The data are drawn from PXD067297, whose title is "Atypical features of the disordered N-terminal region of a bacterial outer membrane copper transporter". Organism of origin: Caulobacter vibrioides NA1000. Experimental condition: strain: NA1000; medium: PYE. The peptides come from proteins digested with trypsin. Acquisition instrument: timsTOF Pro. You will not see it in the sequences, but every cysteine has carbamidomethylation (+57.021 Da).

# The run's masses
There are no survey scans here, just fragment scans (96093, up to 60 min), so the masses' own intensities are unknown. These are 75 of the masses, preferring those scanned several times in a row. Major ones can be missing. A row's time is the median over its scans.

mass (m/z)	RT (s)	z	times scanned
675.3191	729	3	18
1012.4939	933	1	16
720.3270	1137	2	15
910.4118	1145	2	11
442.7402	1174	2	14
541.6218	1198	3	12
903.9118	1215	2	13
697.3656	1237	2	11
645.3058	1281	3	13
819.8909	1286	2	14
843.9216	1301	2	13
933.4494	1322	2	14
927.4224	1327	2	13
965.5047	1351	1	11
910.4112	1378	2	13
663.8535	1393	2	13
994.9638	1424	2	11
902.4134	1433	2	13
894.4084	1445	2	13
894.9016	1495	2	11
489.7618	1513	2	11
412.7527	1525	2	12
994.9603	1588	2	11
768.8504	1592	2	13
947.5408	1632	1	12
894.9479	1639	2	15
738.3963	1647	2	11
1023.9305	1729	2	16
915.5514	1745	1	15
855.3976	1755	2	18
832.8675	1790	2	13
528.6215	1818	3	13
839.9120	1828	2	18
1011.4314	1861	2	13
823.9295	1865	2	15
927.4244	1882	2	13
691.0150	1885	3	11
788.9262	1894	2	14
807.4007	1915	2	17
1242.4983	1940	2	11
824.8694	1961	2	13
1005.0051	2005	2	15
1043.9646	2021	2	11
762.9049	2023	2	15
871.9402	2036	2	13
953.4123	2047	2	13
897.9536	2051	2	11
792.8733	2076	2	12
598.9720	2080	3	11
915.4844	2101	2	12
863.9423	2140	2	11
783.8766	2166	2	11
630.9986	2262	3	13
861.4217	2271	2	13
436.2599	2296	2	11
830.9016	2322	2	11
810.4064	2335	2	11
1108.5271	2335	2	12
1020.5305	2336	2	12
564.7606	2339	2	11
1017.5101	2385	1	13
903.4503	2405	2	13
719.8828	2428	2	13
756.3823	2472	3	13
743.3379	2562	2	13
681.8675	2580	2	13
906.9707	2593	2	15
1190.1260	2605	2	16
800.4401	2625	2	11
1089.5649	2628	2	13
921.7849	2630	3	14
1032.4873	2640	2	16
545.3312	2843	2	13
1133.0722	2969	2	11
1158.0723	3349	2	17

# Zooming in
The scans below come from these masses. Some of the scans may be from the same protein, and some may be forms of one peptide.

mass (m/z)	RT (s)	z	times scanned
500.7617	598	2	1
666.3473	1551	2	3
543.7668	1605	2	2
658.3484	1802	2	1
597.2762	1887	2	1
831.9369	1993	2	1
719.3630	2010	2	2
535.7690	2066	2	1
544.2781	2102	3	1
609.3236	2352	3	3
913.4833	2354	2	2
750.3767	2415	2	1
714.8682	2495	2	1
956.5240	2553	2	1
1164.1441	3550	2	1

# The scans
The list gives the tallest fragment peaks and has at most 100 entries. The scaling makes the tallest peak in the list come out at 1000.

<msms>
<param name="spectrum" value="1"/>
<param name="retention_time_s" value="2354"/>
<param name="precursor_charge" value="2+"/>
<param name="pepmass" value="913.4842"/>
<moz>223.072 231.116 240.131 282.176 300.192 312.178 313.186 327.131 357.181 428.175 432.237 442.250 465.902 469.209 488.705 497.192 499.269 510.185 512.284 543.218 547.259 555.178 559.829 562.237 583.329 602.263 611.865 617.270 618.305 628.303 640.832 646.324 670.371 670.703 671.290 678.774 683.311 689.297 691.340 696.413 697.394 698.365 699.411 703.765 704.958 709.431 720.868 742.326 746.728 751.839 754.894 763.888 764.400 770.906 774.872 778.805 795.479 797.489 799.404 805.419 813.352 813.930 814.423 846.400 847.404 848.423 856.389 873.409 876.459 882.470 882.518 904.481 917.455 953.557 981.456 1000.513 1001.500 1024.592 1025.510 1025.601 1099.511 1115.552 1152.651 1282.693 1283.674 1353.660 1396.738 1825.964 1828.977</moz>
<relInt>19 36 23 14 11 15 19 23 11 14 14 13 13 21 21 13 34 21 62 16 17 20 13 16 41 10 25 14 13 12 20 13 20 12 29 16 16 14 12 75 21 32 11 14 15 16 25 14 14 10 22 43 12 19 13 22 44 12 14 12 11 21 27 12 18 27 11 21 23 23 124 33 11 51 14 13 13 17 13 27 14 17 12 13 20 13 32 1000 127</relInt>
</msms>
Ranking:
#1 ISVMGGEQAASVLATVHR	99%
Protein: Methylcrotonyl-CoA carboxylase carboxyl transferase subunit (CCNA_02252, A0A0H3CBL1)
Fragment ions: 312.18 is y2; 583.33 is y5; 696.41 is y6; 795.48 is y7; 882.52 is y8; 953.56 is y9; 1024.59 is y10; 1152.65 is y11; 698.37 is y14++; 763.89 is y15++; 300.19 is b3; 873.41 is b9; 754.89 is y15-H2O++; 848.42 is y17-NH3++; 282.18 is b3-H2O; 856.39 is b9-NH3; 904.48 is precursor-H2O++; 1825.96 is precursor

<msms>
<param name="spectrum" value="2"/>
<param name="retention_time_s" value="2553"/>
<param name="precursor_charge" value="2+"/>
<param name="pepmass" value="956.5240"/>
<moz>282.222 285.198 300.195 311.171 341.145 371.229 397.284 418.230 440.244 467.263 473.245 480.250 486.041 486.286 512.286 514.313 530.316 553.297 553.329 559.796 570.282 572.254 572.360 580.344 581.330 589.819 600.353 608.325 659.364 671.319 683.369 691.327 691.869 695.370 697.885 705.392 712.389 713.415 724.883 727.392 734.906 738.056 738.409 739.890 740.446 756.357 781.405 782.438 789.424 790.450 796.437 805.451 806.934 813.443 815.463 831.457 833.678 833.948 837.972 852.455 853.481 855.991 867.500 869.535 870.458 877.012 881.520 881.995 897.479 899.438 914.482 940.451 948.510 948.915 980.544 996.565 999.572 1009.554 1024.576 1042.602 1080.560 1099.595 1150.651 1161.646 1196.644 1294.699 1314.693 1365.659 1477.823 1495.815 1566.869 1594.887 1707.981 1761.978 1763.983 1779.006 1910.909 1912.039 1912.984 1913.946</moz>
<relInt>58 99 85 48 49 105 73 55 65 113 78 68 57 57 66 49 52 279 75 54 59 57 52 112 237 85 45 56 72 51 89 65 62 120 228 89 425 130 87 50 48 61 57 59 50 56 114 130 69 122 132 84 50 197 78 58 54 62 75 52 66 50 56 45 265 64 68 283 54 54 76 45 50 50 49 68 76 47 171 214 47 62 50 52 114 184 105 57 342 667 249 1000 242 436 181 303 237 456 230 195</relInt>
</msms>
Ranking:
#1 SIVANLNTTKPDQLVLAD	99%
Protein: Methylcrotonyl-CoA carboxylase carboxyl transferase subunit (CCNA_02252, A0A0H3CBL1)
Fragment ions: 530.32 is y5; 870.46 is y8; 1099.60 is y10; 1314.69 is y12; 806.93 is y15++; 300.20 is b3; 371.23 is b4; 712.39 is b7; 813.44 is b8; 914.48 is b9; 1042.60 is b10; 691.87 is b13++; 1495.82 is b14; 1594.89 is b15; 1707.98 is b16; 1779.01 is b17; 852.46 is y8-H2O; 980.54 is y9-H2O; 705.39 is y13-H2O++; 467.26 is b5-H2O; 580.34 is b6-H2O; 581.33 is b6-NH3; 695.37 is b7-NH3; 897.48 is b9-NH3; 1024.58 is b10-H2O; 1477.82 is b14-H2O; 739.89 is b14-NH3++; 789.42 is b15-NH3++; 1761.98 is b17-NH3; 1912.04 is precursor; 341.15 is PDQ internal; 397.28 is LVLA internal; 553.30 is PDQLV internal

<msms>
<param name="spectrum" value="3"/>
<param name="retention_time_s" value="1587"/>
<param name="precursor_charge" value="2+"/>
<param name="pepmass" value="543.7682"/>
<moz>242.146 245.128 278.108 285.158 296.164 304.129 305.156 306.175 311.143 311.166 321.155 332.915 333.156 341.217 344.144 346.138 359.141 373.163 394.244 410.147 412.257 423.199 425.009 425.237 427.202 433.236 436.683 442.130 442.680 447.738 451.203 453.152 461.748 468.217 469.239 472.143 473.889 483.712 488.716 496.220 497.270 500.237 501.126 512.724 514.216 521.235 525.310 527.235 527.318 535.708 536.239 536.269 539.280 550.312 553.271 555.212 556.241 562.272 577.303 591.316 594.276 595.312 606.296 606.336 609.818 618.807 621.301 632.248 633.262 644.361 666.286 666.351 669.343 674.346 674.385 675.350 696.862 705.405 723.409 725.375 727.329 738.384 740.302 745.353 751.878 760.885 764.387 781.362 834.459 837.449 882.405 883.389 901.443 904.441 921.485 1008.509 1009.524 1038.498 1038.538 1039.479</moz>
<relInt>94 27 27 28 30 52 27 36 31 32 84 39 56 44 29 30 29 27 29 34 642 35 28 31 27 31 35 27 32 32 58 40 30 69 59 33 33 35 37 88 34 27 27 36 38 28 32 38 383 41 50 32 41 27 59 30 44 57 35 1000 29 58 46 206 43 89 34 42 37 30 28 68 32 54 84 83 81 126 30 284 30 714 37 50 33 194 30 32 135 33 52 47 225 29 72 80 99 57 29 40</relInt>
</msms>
Ranking:
#1 GGAYFPM[+15.9949]TVK	90%
Protein: Methylcrotonyl-CoA carboxylase carboxyl transferase subunit (CCNA_02252, A0A0H3CBL1)
Fragment ions: 591.32 is y5; 296.16 is y5++; 738.38 is y6; 901.44 is y7; 496.22 is b5; 740.30 is b7; 527.32 is y5-CH4SO; 674.39 is y6-CH4SO; 837.45 is y7-CH4SO

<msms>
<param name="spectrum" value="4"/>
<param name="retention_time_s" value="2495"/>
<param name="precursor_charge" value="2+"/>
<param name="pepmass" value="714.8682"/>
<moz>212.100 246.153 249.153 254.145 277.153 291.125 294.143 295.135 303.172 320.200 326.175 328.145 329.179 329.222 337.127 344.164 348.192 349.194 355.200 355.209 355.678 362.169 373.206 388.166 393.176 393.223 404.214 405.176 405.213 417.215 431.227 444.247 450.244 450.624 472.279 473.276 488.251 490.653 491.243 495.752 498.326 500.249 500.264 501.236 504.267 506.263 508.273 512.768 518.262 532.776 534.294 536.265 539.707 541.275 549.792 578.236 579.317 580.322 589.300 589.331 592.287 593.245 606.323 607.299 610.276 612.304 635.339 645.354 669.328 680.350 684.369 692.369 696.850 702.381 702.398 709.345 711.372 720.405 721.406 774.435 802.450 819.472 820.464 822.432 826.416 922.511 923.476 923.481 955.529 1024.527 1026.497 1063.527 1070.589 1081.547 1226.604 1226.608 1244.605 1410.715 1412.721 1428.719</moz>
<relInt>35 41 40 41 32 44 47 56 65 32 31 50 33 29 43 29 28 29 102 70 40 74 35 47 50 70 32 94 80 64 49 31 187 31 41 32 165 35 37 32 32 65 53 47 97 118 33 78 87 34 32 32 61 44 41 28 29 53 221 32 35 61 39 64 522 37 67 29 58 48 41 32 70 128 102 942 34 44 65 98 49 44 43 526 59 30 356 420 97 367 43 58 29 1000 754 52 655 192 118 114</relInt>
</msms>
Ranking:
#1 ALYGTTLVCGFAR	99%
Protein: Methylcrotonyl-CoA carboxylase carboxyl transferase subunit (CCNA_02252, A0A0H3CBL1)
Fragment ions: 246.15 is y2; 393.22 is y3; 450.24 is y4; 610.28 is y5; 709.35 is y6; 822.43 is y7; 923.48 is y8; 1024.53 is y9; 512.77 is y9++; 1081.55 is y10; 541.28 is y10++; 1244.61 is y11; 348.19 is b3; 405.21 is b4; 506.26 is b5; 607.30 is b6; 720.41 is b7; 819.47 is b8; 593.25 is y5-NH3; 1063.53 is y10-H2O; 1226.60 is y11-H2O; 488.25 is b5-H2O; 589.30 is b6-H2O; 702.38 is b7-H2O; 320.20 is a3; 579.32 is a6; 277.15 is LY internal; 373.21 is GTTL internal

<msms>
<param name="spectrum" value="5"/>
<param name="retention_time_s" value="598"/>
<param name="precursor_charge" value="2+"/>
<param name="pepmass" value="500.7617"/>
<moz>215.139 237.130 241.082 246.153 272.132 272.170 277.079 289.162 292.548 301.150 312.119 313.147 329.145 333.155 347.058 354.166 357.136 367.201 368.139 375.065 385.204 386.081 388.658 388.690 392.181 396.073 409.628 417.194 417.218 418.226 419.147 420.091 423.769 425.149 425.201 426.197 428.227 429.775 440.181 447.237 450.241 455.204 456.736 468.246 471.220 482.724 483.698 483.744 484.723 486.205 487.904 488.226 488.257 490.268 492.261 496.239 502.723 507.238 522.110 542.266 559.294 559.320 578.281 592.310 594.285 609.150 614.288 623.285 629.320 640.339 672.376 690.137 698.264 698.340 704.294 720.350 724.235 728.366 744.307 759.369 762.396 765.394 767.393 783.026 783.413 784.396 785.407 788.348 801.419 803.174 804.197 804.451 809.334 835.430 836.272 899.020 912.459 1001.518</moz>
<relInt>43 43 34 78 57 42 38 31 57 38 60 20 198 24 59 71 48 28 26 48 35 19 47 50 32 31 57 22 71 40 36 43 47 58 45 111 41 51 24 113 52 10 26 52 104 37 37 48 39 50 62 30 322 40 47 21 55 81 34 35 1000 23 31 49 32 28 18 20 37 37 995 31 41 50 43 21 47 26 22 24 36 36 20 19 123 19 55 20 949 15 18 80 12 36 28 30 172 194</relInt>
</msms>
Ranking:
#1 AQEIAAQNR	99%
Protein: Methylcrotonyl-CoA carboxylase carboxyl transferase subunit (CCNA_02252, A0A0H3CBL1)
Fragment ions: 289.16 is y2; 417.22 is y3; 488.26 is y4; 559.29 is y5; 672.38 is y6; 801.42 is y7; 329.15 is b3; 272.13 is y2-NH3; 542.27 is y5-NH3; 783.41 is y7-H2O; 784.40 is y7-NH3; 912.46 is y8-NH3; 312.12 is b3-NH3; 425.20 is b4-NH3; 496.24 is b5-NH3; 301.15 is a3

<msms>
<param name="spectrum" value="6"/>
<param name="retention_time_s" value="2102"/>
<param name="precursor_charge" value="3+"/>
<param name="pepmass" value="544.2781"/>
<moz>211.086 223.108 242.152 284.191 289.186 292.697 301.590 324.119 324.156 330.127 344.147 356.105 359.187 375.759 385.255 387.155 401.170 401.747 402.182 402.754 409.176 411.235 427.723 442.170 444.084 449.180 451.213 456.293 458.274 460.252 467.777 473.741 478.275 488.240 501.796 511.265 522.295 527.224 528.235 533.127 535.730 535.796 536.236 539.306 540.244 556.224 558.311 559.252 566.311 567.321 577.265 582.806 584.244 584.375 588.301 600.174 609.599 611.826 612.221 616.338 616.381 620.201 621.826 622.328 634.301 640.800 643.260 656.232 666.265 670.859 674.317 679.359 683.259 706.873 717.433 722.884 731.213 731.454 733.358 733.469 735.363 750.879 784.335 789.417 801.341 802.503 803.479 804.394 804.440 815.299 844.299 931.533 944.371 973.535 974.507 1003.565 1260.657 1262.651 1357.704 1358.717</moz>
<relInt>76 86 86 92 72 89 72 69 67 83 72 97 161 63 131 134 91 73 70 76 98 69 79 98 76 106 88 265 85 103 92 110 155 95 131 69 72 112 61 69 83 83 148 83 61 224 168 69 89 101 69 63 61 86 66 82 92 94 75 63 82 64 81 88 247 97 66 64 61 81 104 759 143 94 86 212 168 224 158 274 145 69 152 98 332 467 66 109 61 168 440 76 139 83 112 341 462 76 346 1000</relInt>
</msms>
Ranking:
#1 WSPEEAEAFKAPIR	99%
Protein: Methylcrotonyl-CoA carboxylase carboxyl transferase subunit (CCNA_02252, A0A0H3CBL1)
Fragment ions: 385.26 is y3; 456.29 is y4; 292.70 is y5++; 731.45 is y6; 802.50 is y7; 401.75 is y7++; 931.53 is y8; 501.80 is y9++; 566.31 is y10++; 1260.66 is y11; 1357.70 is y12; 679.36 is y12++; 722.88 is y13++; 621.83 is y11-H2O++; 622.33 is y11-NH3++; 330.13 is EEA internal; 401.17 is EAEA internal; 556.22 is PEEAE internal

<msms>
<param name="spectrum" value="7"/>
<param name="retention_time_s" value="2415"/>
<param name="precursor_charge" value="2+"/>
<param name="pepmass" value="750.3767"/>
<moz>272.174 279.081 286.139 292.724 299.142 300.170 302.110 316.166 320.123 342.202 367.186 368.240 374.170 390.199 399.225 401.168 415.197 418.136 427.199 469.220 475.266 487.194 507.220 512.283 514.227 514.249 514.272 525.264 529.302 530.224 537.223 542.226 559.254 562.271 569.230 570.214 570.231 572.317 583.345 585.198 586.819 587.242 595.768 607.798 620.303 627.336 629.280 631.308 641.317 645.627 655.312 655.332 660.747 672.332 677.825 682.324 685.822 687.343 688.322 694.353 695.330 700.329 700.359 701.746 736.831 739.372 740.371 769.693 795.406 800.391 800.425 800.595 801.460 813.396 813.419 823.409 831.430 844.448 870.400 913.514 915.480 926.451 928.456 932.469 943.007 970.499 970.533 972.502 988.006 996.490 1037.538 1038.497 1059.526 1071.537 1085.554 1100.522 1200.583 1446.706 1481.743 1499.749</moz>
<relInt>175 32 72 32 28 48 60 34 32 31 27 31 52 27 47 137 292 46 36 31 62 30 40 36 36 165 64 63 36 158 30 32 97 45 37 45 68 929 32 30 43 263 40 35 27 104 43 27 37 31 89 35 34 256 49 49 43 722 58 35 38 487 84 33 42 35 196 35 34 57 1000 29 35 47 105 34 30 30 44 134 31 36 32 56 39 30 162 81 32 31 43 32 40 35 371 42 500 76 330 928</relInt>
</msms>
Ranking:
#1 LWDDGIIDPAQTR	99%
Protein: Methylcrotonyl-CoA carboxylase carboxyl transferase subunit (CCNA_02252, A0A0H3CBL1)
Fragment ions: 475.27 is y4; 572.32 is y5; 687.34 is y6; 800.43 is y7; 913.51 is y8; 970.53 is y9; 1085.55 is y10; 1200.58 is y11; 300.17 is b2; 415.20 is b3; 530.22 is b4; 587.24 is b5; 700.33 is b6; 813.42 is b7; 569.23 is b5-H2O; 682.32 is b6-H2O; 795.41 is b7-H2O; 272.17 is a2; 559.25 is a5; 672.33 is a6; 1499.75 is precursor; 286.14 is DGI internal; 342.20 is IID internal; 399.23 is DGII internal; 401.17 is DDGI internal

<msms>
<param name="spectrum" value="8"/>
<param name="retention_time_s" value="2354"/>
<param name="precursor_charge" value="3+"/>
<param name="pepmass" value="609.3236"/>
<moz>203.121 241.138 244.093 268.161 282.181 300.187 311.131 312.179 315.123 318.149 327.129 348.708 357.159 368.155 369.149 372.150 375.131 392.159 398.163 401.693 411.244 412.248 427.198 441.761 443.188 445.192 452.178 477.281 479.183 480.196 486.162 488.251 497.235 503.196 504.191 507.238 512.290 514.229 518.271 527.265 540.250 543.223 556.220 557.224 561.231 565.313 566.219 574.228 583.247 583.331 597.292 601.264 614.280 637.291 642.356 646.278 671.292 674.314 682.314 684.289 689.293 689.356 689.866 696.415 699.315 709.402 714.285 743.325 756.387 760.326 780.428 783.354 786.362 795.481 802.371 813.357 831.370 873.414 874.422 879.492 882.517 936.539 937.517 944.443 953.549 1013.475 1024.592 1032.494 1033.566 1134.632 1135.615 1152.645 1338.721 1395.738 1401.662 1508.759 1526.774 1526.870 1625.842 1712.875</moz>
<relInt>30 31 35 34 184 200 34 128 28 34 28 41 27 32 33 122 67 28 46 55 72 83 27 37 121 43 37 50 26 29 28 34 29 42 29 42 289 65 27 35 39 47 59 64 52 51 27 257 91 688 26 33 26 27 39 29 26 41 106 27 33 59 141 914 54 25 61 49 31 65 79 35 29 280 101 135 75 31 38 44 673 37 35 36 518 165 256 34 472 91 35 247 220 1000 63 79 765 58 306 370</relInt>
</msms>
Same neutral mass as scan 1, in a different charge state and at about the same time. Shared peaks include scan 1's y2, y5, y6, y7, y8, y9, y10 and y11.
Ranking:
#1 ISVMGGEQAASVLATVHR	99%
Protein: Methylcrotonyl-CoA carboxylase carboxyl transferase subunit (CCNA_02252, A0A0H3CBL1)
Fragment ions: 312.18 is y2; 411.24 is y3; 512.29 is y4; 583.33 is y5; 696.42 is y6; 348.71 is y6++; 795.48 is y7; 882.52 is y8; 441.76 is y8++; 953.55 is y9; 477.28 is y9++; 1024.59 is y10; 1152.65 is y11; 1338.72 is y13; 1395.74 is y14; 1526.77 is y15; 1625.84 is y16; 1712.88 is y17; 300.19 is b3; 488.25 is b5; 674.31 is b7; 802.37 is b8; 873.41 is b9; 944.44 is b10; 565.31 is y5-H2O; 936.54 is y9-NH3; 1134.63 is y11-H2O; 1135.62 is y11-NH3; 689.36 is y14-H2O++; 689.87 is y14-NH3++; 1508.76 is y15-H2O; 282.18 is b3-H2O; 527.27 is b6-H2O; 1013.48 is b11-H2O; 244.09 is GGE internal; 318.15 is SVM internal; 372.15 is GGEQ internal; 375.13 is MGGE internal

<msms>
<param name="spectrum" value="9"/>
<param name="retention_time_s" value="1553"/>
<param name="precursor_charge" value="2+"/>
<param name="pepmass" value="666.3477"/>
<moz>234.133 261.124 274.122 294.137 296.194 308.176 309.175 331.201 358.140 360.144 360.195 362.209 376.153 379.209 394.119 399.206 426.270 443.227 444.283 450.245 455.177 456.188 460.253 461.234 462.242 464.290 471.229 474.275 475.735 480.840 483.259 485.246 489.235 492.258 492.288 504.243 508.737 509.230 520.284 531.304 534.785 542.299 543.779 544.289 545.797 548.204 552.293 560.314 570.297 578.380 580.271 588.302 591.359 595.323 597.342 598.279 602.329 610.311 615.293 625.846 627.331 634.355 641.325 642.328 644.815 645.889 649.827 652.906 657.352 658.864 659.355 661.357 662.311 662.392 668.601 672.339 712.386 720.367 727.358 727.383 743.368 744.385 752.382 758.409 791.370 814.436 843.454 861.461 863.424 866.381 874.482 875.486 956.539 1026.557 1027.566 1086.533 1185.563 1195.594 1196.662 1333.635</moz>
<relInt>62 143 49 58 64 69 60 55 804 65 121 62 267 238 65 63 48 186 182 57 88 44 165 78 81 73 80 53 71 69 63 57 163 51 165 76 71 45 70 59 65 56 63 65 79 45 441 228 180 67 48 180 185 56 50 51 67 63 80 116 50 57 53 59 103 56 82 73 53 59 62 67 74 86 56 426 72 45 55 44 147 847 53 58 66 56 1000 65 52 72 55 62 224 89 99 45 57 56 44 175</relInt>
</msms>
Ranking:
#1 EVM[+15.9949]IVANDPTVK	99%
Protein: Methylcrotonyl-CoA carboxylase carboxyl transferase subunit (CCNA_02252, A0A0H3CBL1)
Fragment ions: 444.28 is y4; 744.39 is y7; 843.45 is y8; 956.54 is y9; 552.29 is y10++; 376.15 is b3; 489.24 is b4; 588.30 is b5; 659.36 is b6; 1086.53 is b10; 1185.56 is b11; 426.27 is y4-H2O; 727.36 is y7-NH3; 543.78 is y10-NH3++; 358.14 is b3-H2O; 471.23 is b4-H2O; 570.30 is b5-H2O; 641.33 is b6-H2O; 560.31 is a5; 657.35 is precursor-H2O++; 261.12 is M[+15.9949]I internal; 360.20 is VM[+15.9949]I internal

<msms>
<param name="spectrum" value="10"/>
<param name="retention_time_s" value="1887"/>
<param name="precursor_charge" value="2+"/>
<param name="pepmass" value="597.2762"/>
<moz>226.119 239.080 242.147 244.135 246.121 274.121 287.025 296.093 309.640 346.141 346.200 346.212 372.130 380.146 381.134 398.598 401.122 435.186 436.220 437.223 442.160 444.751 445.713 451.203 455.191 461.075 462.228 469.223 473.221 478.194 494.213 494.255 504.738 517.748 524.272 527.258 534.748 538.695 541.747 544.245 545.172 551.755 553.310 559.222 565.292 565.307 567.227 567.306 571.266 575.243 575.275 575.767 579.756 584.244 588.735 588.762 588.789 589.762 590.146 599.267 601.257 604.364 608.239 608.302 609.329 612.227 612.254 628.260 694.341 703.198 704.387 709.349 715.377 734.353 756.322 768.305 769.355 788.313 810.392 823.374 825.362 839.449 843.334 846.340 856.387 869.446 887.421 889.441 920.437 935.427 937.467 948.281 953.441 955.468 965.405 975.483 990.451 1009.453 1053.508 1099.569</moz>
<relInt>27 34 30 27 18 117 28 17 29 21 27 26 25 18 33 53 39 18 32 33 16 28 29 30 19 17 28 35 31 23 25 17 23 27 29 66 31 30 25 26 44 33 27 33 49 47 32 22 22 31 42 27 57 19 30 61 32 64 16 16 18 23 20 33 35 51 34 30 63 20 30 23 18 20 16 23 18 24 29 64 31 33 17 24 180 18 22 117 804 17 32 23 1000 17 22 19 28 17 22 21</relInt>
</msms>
Compared with scan 6, this peptide measures about 437.27 Da lighter. Shifted by that mass: scan 6's y8 to 494.26 (y4 here), y11 to 823.37 (y7 here), y12 to 920.44 (y8 here).
Ranking:
#1 WSPEEAEAFK	99%
Protein: Methylcrotonyl-CoA carboxylase carboxyl transferase subunit (CCNA_02252, A0A0H3CBL1)
Fragment ions: 494.26 is y4; 565.29 is y5; 694.34 is y6; 823.37 is y7; 920.44 is y8; 274.12 is b2; 990.45 is y9-NH3; 246.12 is a2; 588.76 is precursor-NH3++
Looks chimeric with: AAVPM[+15.9949]TFDAAGK [z=2] - 242.15 is b3; 608.30 is y6; 709.35 is y7; 734.35 is b7; 856.39 is y8; 953.44 is y9

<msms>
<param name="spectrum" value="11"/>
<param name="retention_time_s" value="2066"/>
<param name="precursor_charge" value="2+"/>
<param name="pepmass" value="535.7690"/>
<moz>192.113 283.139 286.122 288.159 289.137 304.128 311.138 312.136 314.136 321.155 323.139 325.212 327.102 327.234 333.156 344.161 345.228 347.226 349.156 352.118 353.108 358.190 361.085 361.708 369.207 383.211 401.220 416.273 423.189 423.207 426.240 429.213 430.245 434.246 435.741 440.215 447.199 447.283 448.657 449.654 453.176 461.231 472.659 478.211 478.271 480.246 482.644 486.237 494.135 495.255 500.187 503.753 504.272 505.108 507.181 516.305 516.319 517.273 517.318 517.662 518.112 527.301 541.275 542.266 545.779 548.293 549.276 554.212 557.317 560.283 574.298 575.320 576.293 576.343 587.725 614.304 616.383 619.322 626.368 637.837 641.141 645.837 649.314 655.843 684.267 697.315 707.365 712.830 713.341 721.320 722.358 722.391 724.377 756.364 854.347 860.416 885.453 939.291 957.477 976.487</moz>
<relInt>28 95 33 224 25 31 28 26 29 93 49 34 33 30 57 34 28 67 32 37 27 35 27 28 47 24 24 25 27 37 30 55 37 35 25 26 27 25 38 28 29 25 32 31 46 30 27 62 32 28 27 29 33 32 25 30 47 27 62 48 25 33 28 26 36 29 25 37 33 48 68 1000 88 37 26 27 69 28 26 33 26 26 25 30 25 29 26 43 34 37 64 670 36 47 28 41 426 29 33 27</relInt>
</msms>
Against scan 3, the neutral mass is about 16.00 Da lighter. Moved by the same mass, divided by the ion's charge: scan 3's y5 to 575.32, y5++ to 288.16, y6 to 722.39, y7 to 885.45.
Ranking:
#1 GGAYFPMTVK	99%
Protein: Methylcrotonyl-CoA carboxylase carboxyl transferase subunit (CCNA_02252, A0A0H3CBL1)
Fragment ions: 347.23 is y3; 478.27 is y4; 575.32 is y5; 288.16 is y5++; 722.39 is y6; 885.45 is y7; 349.16 is b4; 557.32 is y5-H2O; 478.21 is b5-H2O; 321.16 is a4; 311.14 is YF internal

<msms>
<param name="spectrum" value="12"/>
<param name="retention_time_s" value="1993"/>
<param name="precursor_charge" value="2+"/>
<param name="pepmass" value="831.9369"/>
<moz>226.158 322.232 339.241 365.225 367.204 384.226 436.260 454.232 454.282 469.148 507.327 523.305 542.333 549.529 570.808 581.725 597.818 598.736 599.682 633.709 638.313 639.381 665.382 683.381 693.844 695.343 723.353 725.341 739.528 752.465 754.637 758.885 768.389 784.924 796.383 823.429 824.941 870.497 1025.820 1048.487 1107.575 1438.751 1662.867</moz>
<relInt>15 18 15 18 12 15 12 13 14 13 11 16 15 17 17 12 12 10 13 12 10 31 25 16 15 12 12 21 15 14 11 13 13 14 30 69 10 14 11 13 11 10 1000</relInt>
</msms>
Ranking:
#1 PKLNSVIDASSDAFAK	99%
Protein: Methylcrotonyl-CoA carboxylase carboxyl transferase subunit (CCNA_02252, A0A0H3CBL1)
Fragment ions: 365.23 is y3; 436.26 is y4; 638.31 is y6; 725.34 is y7; 796.38 is y8; 226.16 is b2; 339.24 is b3; 639.38 is b6; 752.47 is b7; 723.35 is b14++; 758.89 is b15++; 823.43 is precursor-NH3++; 1662.87 is precursor

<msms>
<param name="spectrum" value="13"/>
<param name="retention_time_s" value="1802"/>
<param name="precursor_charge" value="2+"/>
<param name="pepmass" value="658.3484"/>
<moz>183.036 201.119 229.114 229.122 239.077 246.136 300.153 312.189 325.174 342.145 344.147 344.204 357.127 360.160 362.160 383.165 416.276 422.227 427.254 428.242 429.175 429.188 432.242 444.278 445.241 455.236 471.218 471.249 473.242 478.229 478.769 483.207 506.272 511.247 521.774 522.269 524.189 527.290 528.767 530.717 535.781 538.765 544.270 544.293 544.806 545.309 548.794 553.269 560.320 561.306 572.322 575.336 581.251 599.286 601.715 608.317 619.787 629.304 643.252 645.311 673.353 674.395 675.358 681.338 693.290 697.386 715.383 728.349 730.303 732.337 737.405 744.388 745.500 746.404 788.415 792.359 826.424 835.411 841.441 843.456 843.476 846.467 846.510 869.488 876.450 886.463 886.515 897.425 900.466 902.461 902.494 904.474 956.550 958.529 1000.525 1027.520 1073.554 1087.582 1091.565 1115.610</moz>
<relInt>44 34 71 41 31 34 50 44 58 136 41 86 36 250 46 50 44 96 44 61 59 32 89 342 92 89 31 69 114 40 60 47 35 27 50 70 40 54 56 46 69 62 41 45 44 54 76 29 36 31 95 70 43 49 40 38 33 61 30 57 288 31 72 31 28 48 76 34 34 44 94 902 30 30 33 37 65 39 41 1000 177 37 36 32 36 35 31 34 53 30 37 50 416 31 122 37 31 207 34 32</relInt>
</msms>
Against scan 9, the neutral mass is about 16.00 Da lighter. Shared peaks include scan 9's y4, y7, y8 and y9. Shifted by that mass, divided by the ion's charge: scan 9's b3 to 360.16, b4 to 473.24, y10++ to 544.29.
Ranking:
#1 EVMIVANDPTVK	99%
Protein: Methylcrotonyl-CoA carboxylase carboxyl transferase subunit (CCNA_02252, A0A0H3CBL1)
Fragment ions: 444.28 is y4; 673.35 is y6; 744.39 is y7; 843.46 is y8; 422.23 is y8++; 956.55 is y9; 478.77 is y9++; 1087.58 is y10; 544.29 is y10++; 229.11 is b2; 360.16 is b3; 473.24 is b4; 572.32 is b5; 427.25 is y4-NH3; 826.42 is y8-NH3; 535.78 is y10-NH3++; 342.15 is b3-H2O; 455.24 is b4-H2O

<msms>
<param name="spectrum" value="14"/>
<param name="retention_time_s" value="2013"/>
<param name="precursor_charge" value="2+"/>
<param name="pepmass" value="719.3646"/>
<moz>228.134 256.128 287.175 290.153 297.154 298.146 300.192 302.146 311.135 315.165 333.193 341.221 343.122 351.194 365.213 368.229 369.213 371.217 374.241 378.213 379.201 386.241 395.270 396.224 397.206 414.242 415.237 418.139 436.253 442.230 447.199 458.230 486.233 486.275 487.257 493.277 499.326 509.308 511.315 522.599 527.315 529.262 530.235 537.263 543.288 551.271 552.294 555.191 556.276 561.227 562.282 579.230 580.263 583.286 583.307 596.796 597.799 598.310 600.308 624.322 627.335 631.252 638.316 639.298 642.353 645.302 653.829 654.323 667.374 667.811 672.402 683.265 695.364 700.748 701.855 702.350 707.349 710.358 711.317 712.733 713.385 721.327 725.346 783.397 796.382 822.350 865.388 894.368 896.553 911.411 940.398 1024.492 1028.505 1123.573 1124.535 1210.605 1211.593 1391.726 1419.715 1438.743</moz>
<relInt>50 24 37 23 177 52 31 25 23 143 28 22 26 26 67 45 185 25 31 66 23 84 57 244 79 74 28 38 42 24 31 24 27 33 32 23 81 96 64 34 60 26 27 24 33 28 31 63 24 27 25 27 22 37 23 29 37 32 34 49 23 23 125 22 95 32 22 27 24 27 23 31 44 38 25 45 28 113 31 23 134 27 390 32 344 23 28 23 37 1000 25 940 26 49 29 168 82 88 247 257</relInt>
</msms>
Relative to scan 12, this peptide measures about 225.14 Da lighter. The peaks in common include that scan's y4, y6, y7 and y8. Moved by the same mass: that scan's b6 to 414.24 (b4 here), b7 to 527.32 (b5 here).
Ranking:
#1 LNSVIDASSDAFAK	99%
Protein: Methylcrotonyl-CoA carboxylase carboxyl transferase subunit (CCNA_02252, A0A0H3CBL1)
Fragment ions: 365.21 is y3; 436.25 is y4; 638.32 is y6; 725.35 is y7; 796.38 is y8; 911.41 is y9; 1024.49 is y10; 1123.57 is y11; 562.28 is y11++; 1210.61 is y12; 228.13 is b2; 315.17 is b3; 414.24 is b4; 527.32 is b5; 642.35 is b6; 713.39 is b7; 707.35 is y7-H2O; 894.37 is y9-NH3; 447.20 is y9-H2O++; 596.80 is y12-H2O++; 653.83 is y13-H2O++; 297.15 is b3-H2O; 396.22 is b4-H2O; 397.21 is b4-NH3; 509.31 is b5-H2O; 695.36 is b7-H2O; 783.40 is b8-NH3; 287.18 is a3; 386.24 is a4; 499.33 is a5; 710.36 is precursor-H2O++; 300.19 is SVI internal

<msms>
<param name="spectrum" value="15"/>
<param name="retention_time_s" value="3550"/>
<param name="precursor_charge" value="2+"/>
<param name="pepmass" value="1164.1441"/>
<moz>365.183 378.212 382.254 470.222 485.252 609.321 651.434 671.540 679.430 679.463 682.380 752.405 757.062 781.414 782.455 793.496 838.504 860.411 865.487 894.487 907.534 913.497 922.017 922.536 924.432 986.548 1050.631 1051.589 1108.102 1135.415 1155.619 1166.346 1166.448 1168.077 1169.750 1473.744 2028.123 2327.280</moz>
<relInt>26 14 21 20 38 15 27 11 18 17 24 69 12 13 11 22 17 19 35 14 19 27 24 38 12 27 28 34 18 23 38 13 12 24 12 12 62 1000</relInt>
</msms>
Ranking:
#1 IWGQPVAILANNGVLFSESALK	90%
Protein: Methylcrotonyl-CoA carboxylase carboxyl transferase subunit (CCNA_02252, A0A0H3CBL1)
Fragment ions: 781.41 is y7; 894.49 is y8; 922.02 is y18++; 2028.12 is y20; 485.25 is b4; 752.41 is b7; 865.49 is b8; 913.50 is y18-NH3++; 1155.62 is precursor-NH3++; 2327.28 is precursor

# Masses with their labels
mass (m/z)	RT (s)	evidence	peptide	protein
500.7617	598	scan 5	AQEIAAQNR	Methylcrotonyl-CoA carboxylase carboxyl transferase subunit (A0A0H3CBL1)
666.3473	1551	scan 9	EVM[+15.9949]IVANDPTVK	Methylcrotonyl-CoA carboxylase carboxyl transferase subunit (A0A0H3CBL1)
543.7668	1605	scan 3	GGAYFPM[+15.9949]TVK	Methylcrotonyl-CoA carboxylase carboxyl transferase subunit (A0A0H3CBL1)
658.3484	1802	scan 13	EVMIVANDPTVK	Methylcrotonyl-CoA carboxylase carboxyl transferase subunit (A0A0H3CBL1)
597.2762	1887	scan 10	WSPEEAEAFK	Methylcrotonyl-CoA carboxylase carboxyl transferase subunit (A0A0H3CBL1)
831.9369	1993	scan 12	PKLNSVIDASSDAFAK	Methylcrotonyl-CoA carboxylase carboxyl transferase subunit (A0A0H3CBL1)
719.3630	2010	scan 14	LNSVIDASSDAFAK	Methylcrotonyl-CoA carboxylase carboxyl transferase subunit (A0A0H3CBL1)
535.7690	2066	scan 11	GGAYFPMTVK	Methylcrotonyl-CoA carboxylase carboxyl transferase subunit (A0A0H3CBL1)
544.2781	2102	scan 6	WSPEEAEAFKAPIR	Methylcrotonyl-CoA carboxylase carboxyl transferase subunit (A0A0H3CBL1)
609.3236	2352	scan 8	ISVMGGEQAASVLATVHR	Methylcrotonyl-CoA carboxylase carboxyl transferase subunit (A0A0H3CBL1)
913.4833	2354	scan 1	ISVMGGEQAASVLATVHR	Methylcrotonyl-CoA carboxylase carboxyl transferase subunit (A0A0H3CBL1)
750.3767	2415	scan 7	LWDDGIIDPAQTR	Methylcrotonyl-CoA carboxylase carboxyl transferase subunit (A0A0H3CBL1)
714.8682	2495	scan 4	ALYGTTLVCGFAR	Methylcrotonyl-CoA carboxylase carboxyl transferase subunit (A0A0H3CBL1)
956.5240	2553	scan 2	SIVANLNTTKPDQLVLAD	Methylcrotonyl-CoA carboxylase carboxyl transferase subunit (A0A0H3CBL1)
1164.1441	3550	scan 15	IWGQPVAILANNGVLFSESALK	Methylcrotonyl-CoA carboxylase carboxyl transferase subunit (A0A0H3CBL1)

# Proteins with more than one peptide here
- Scans 1, 2, 3, 4, 5, 6, 7, 8, 9, 10, 11, 12, 13, 14 and 15: 12 peptides of Methylcrotonyl-CoA carboxylase carboxyl transferase subunit (CCNA_02252, A0A0H3CBL1). These scans cover residues 2-17, 102-123, 128-136, 261-278, 321-355, 442-459, 464-477 and 493-505 of its 530 residues.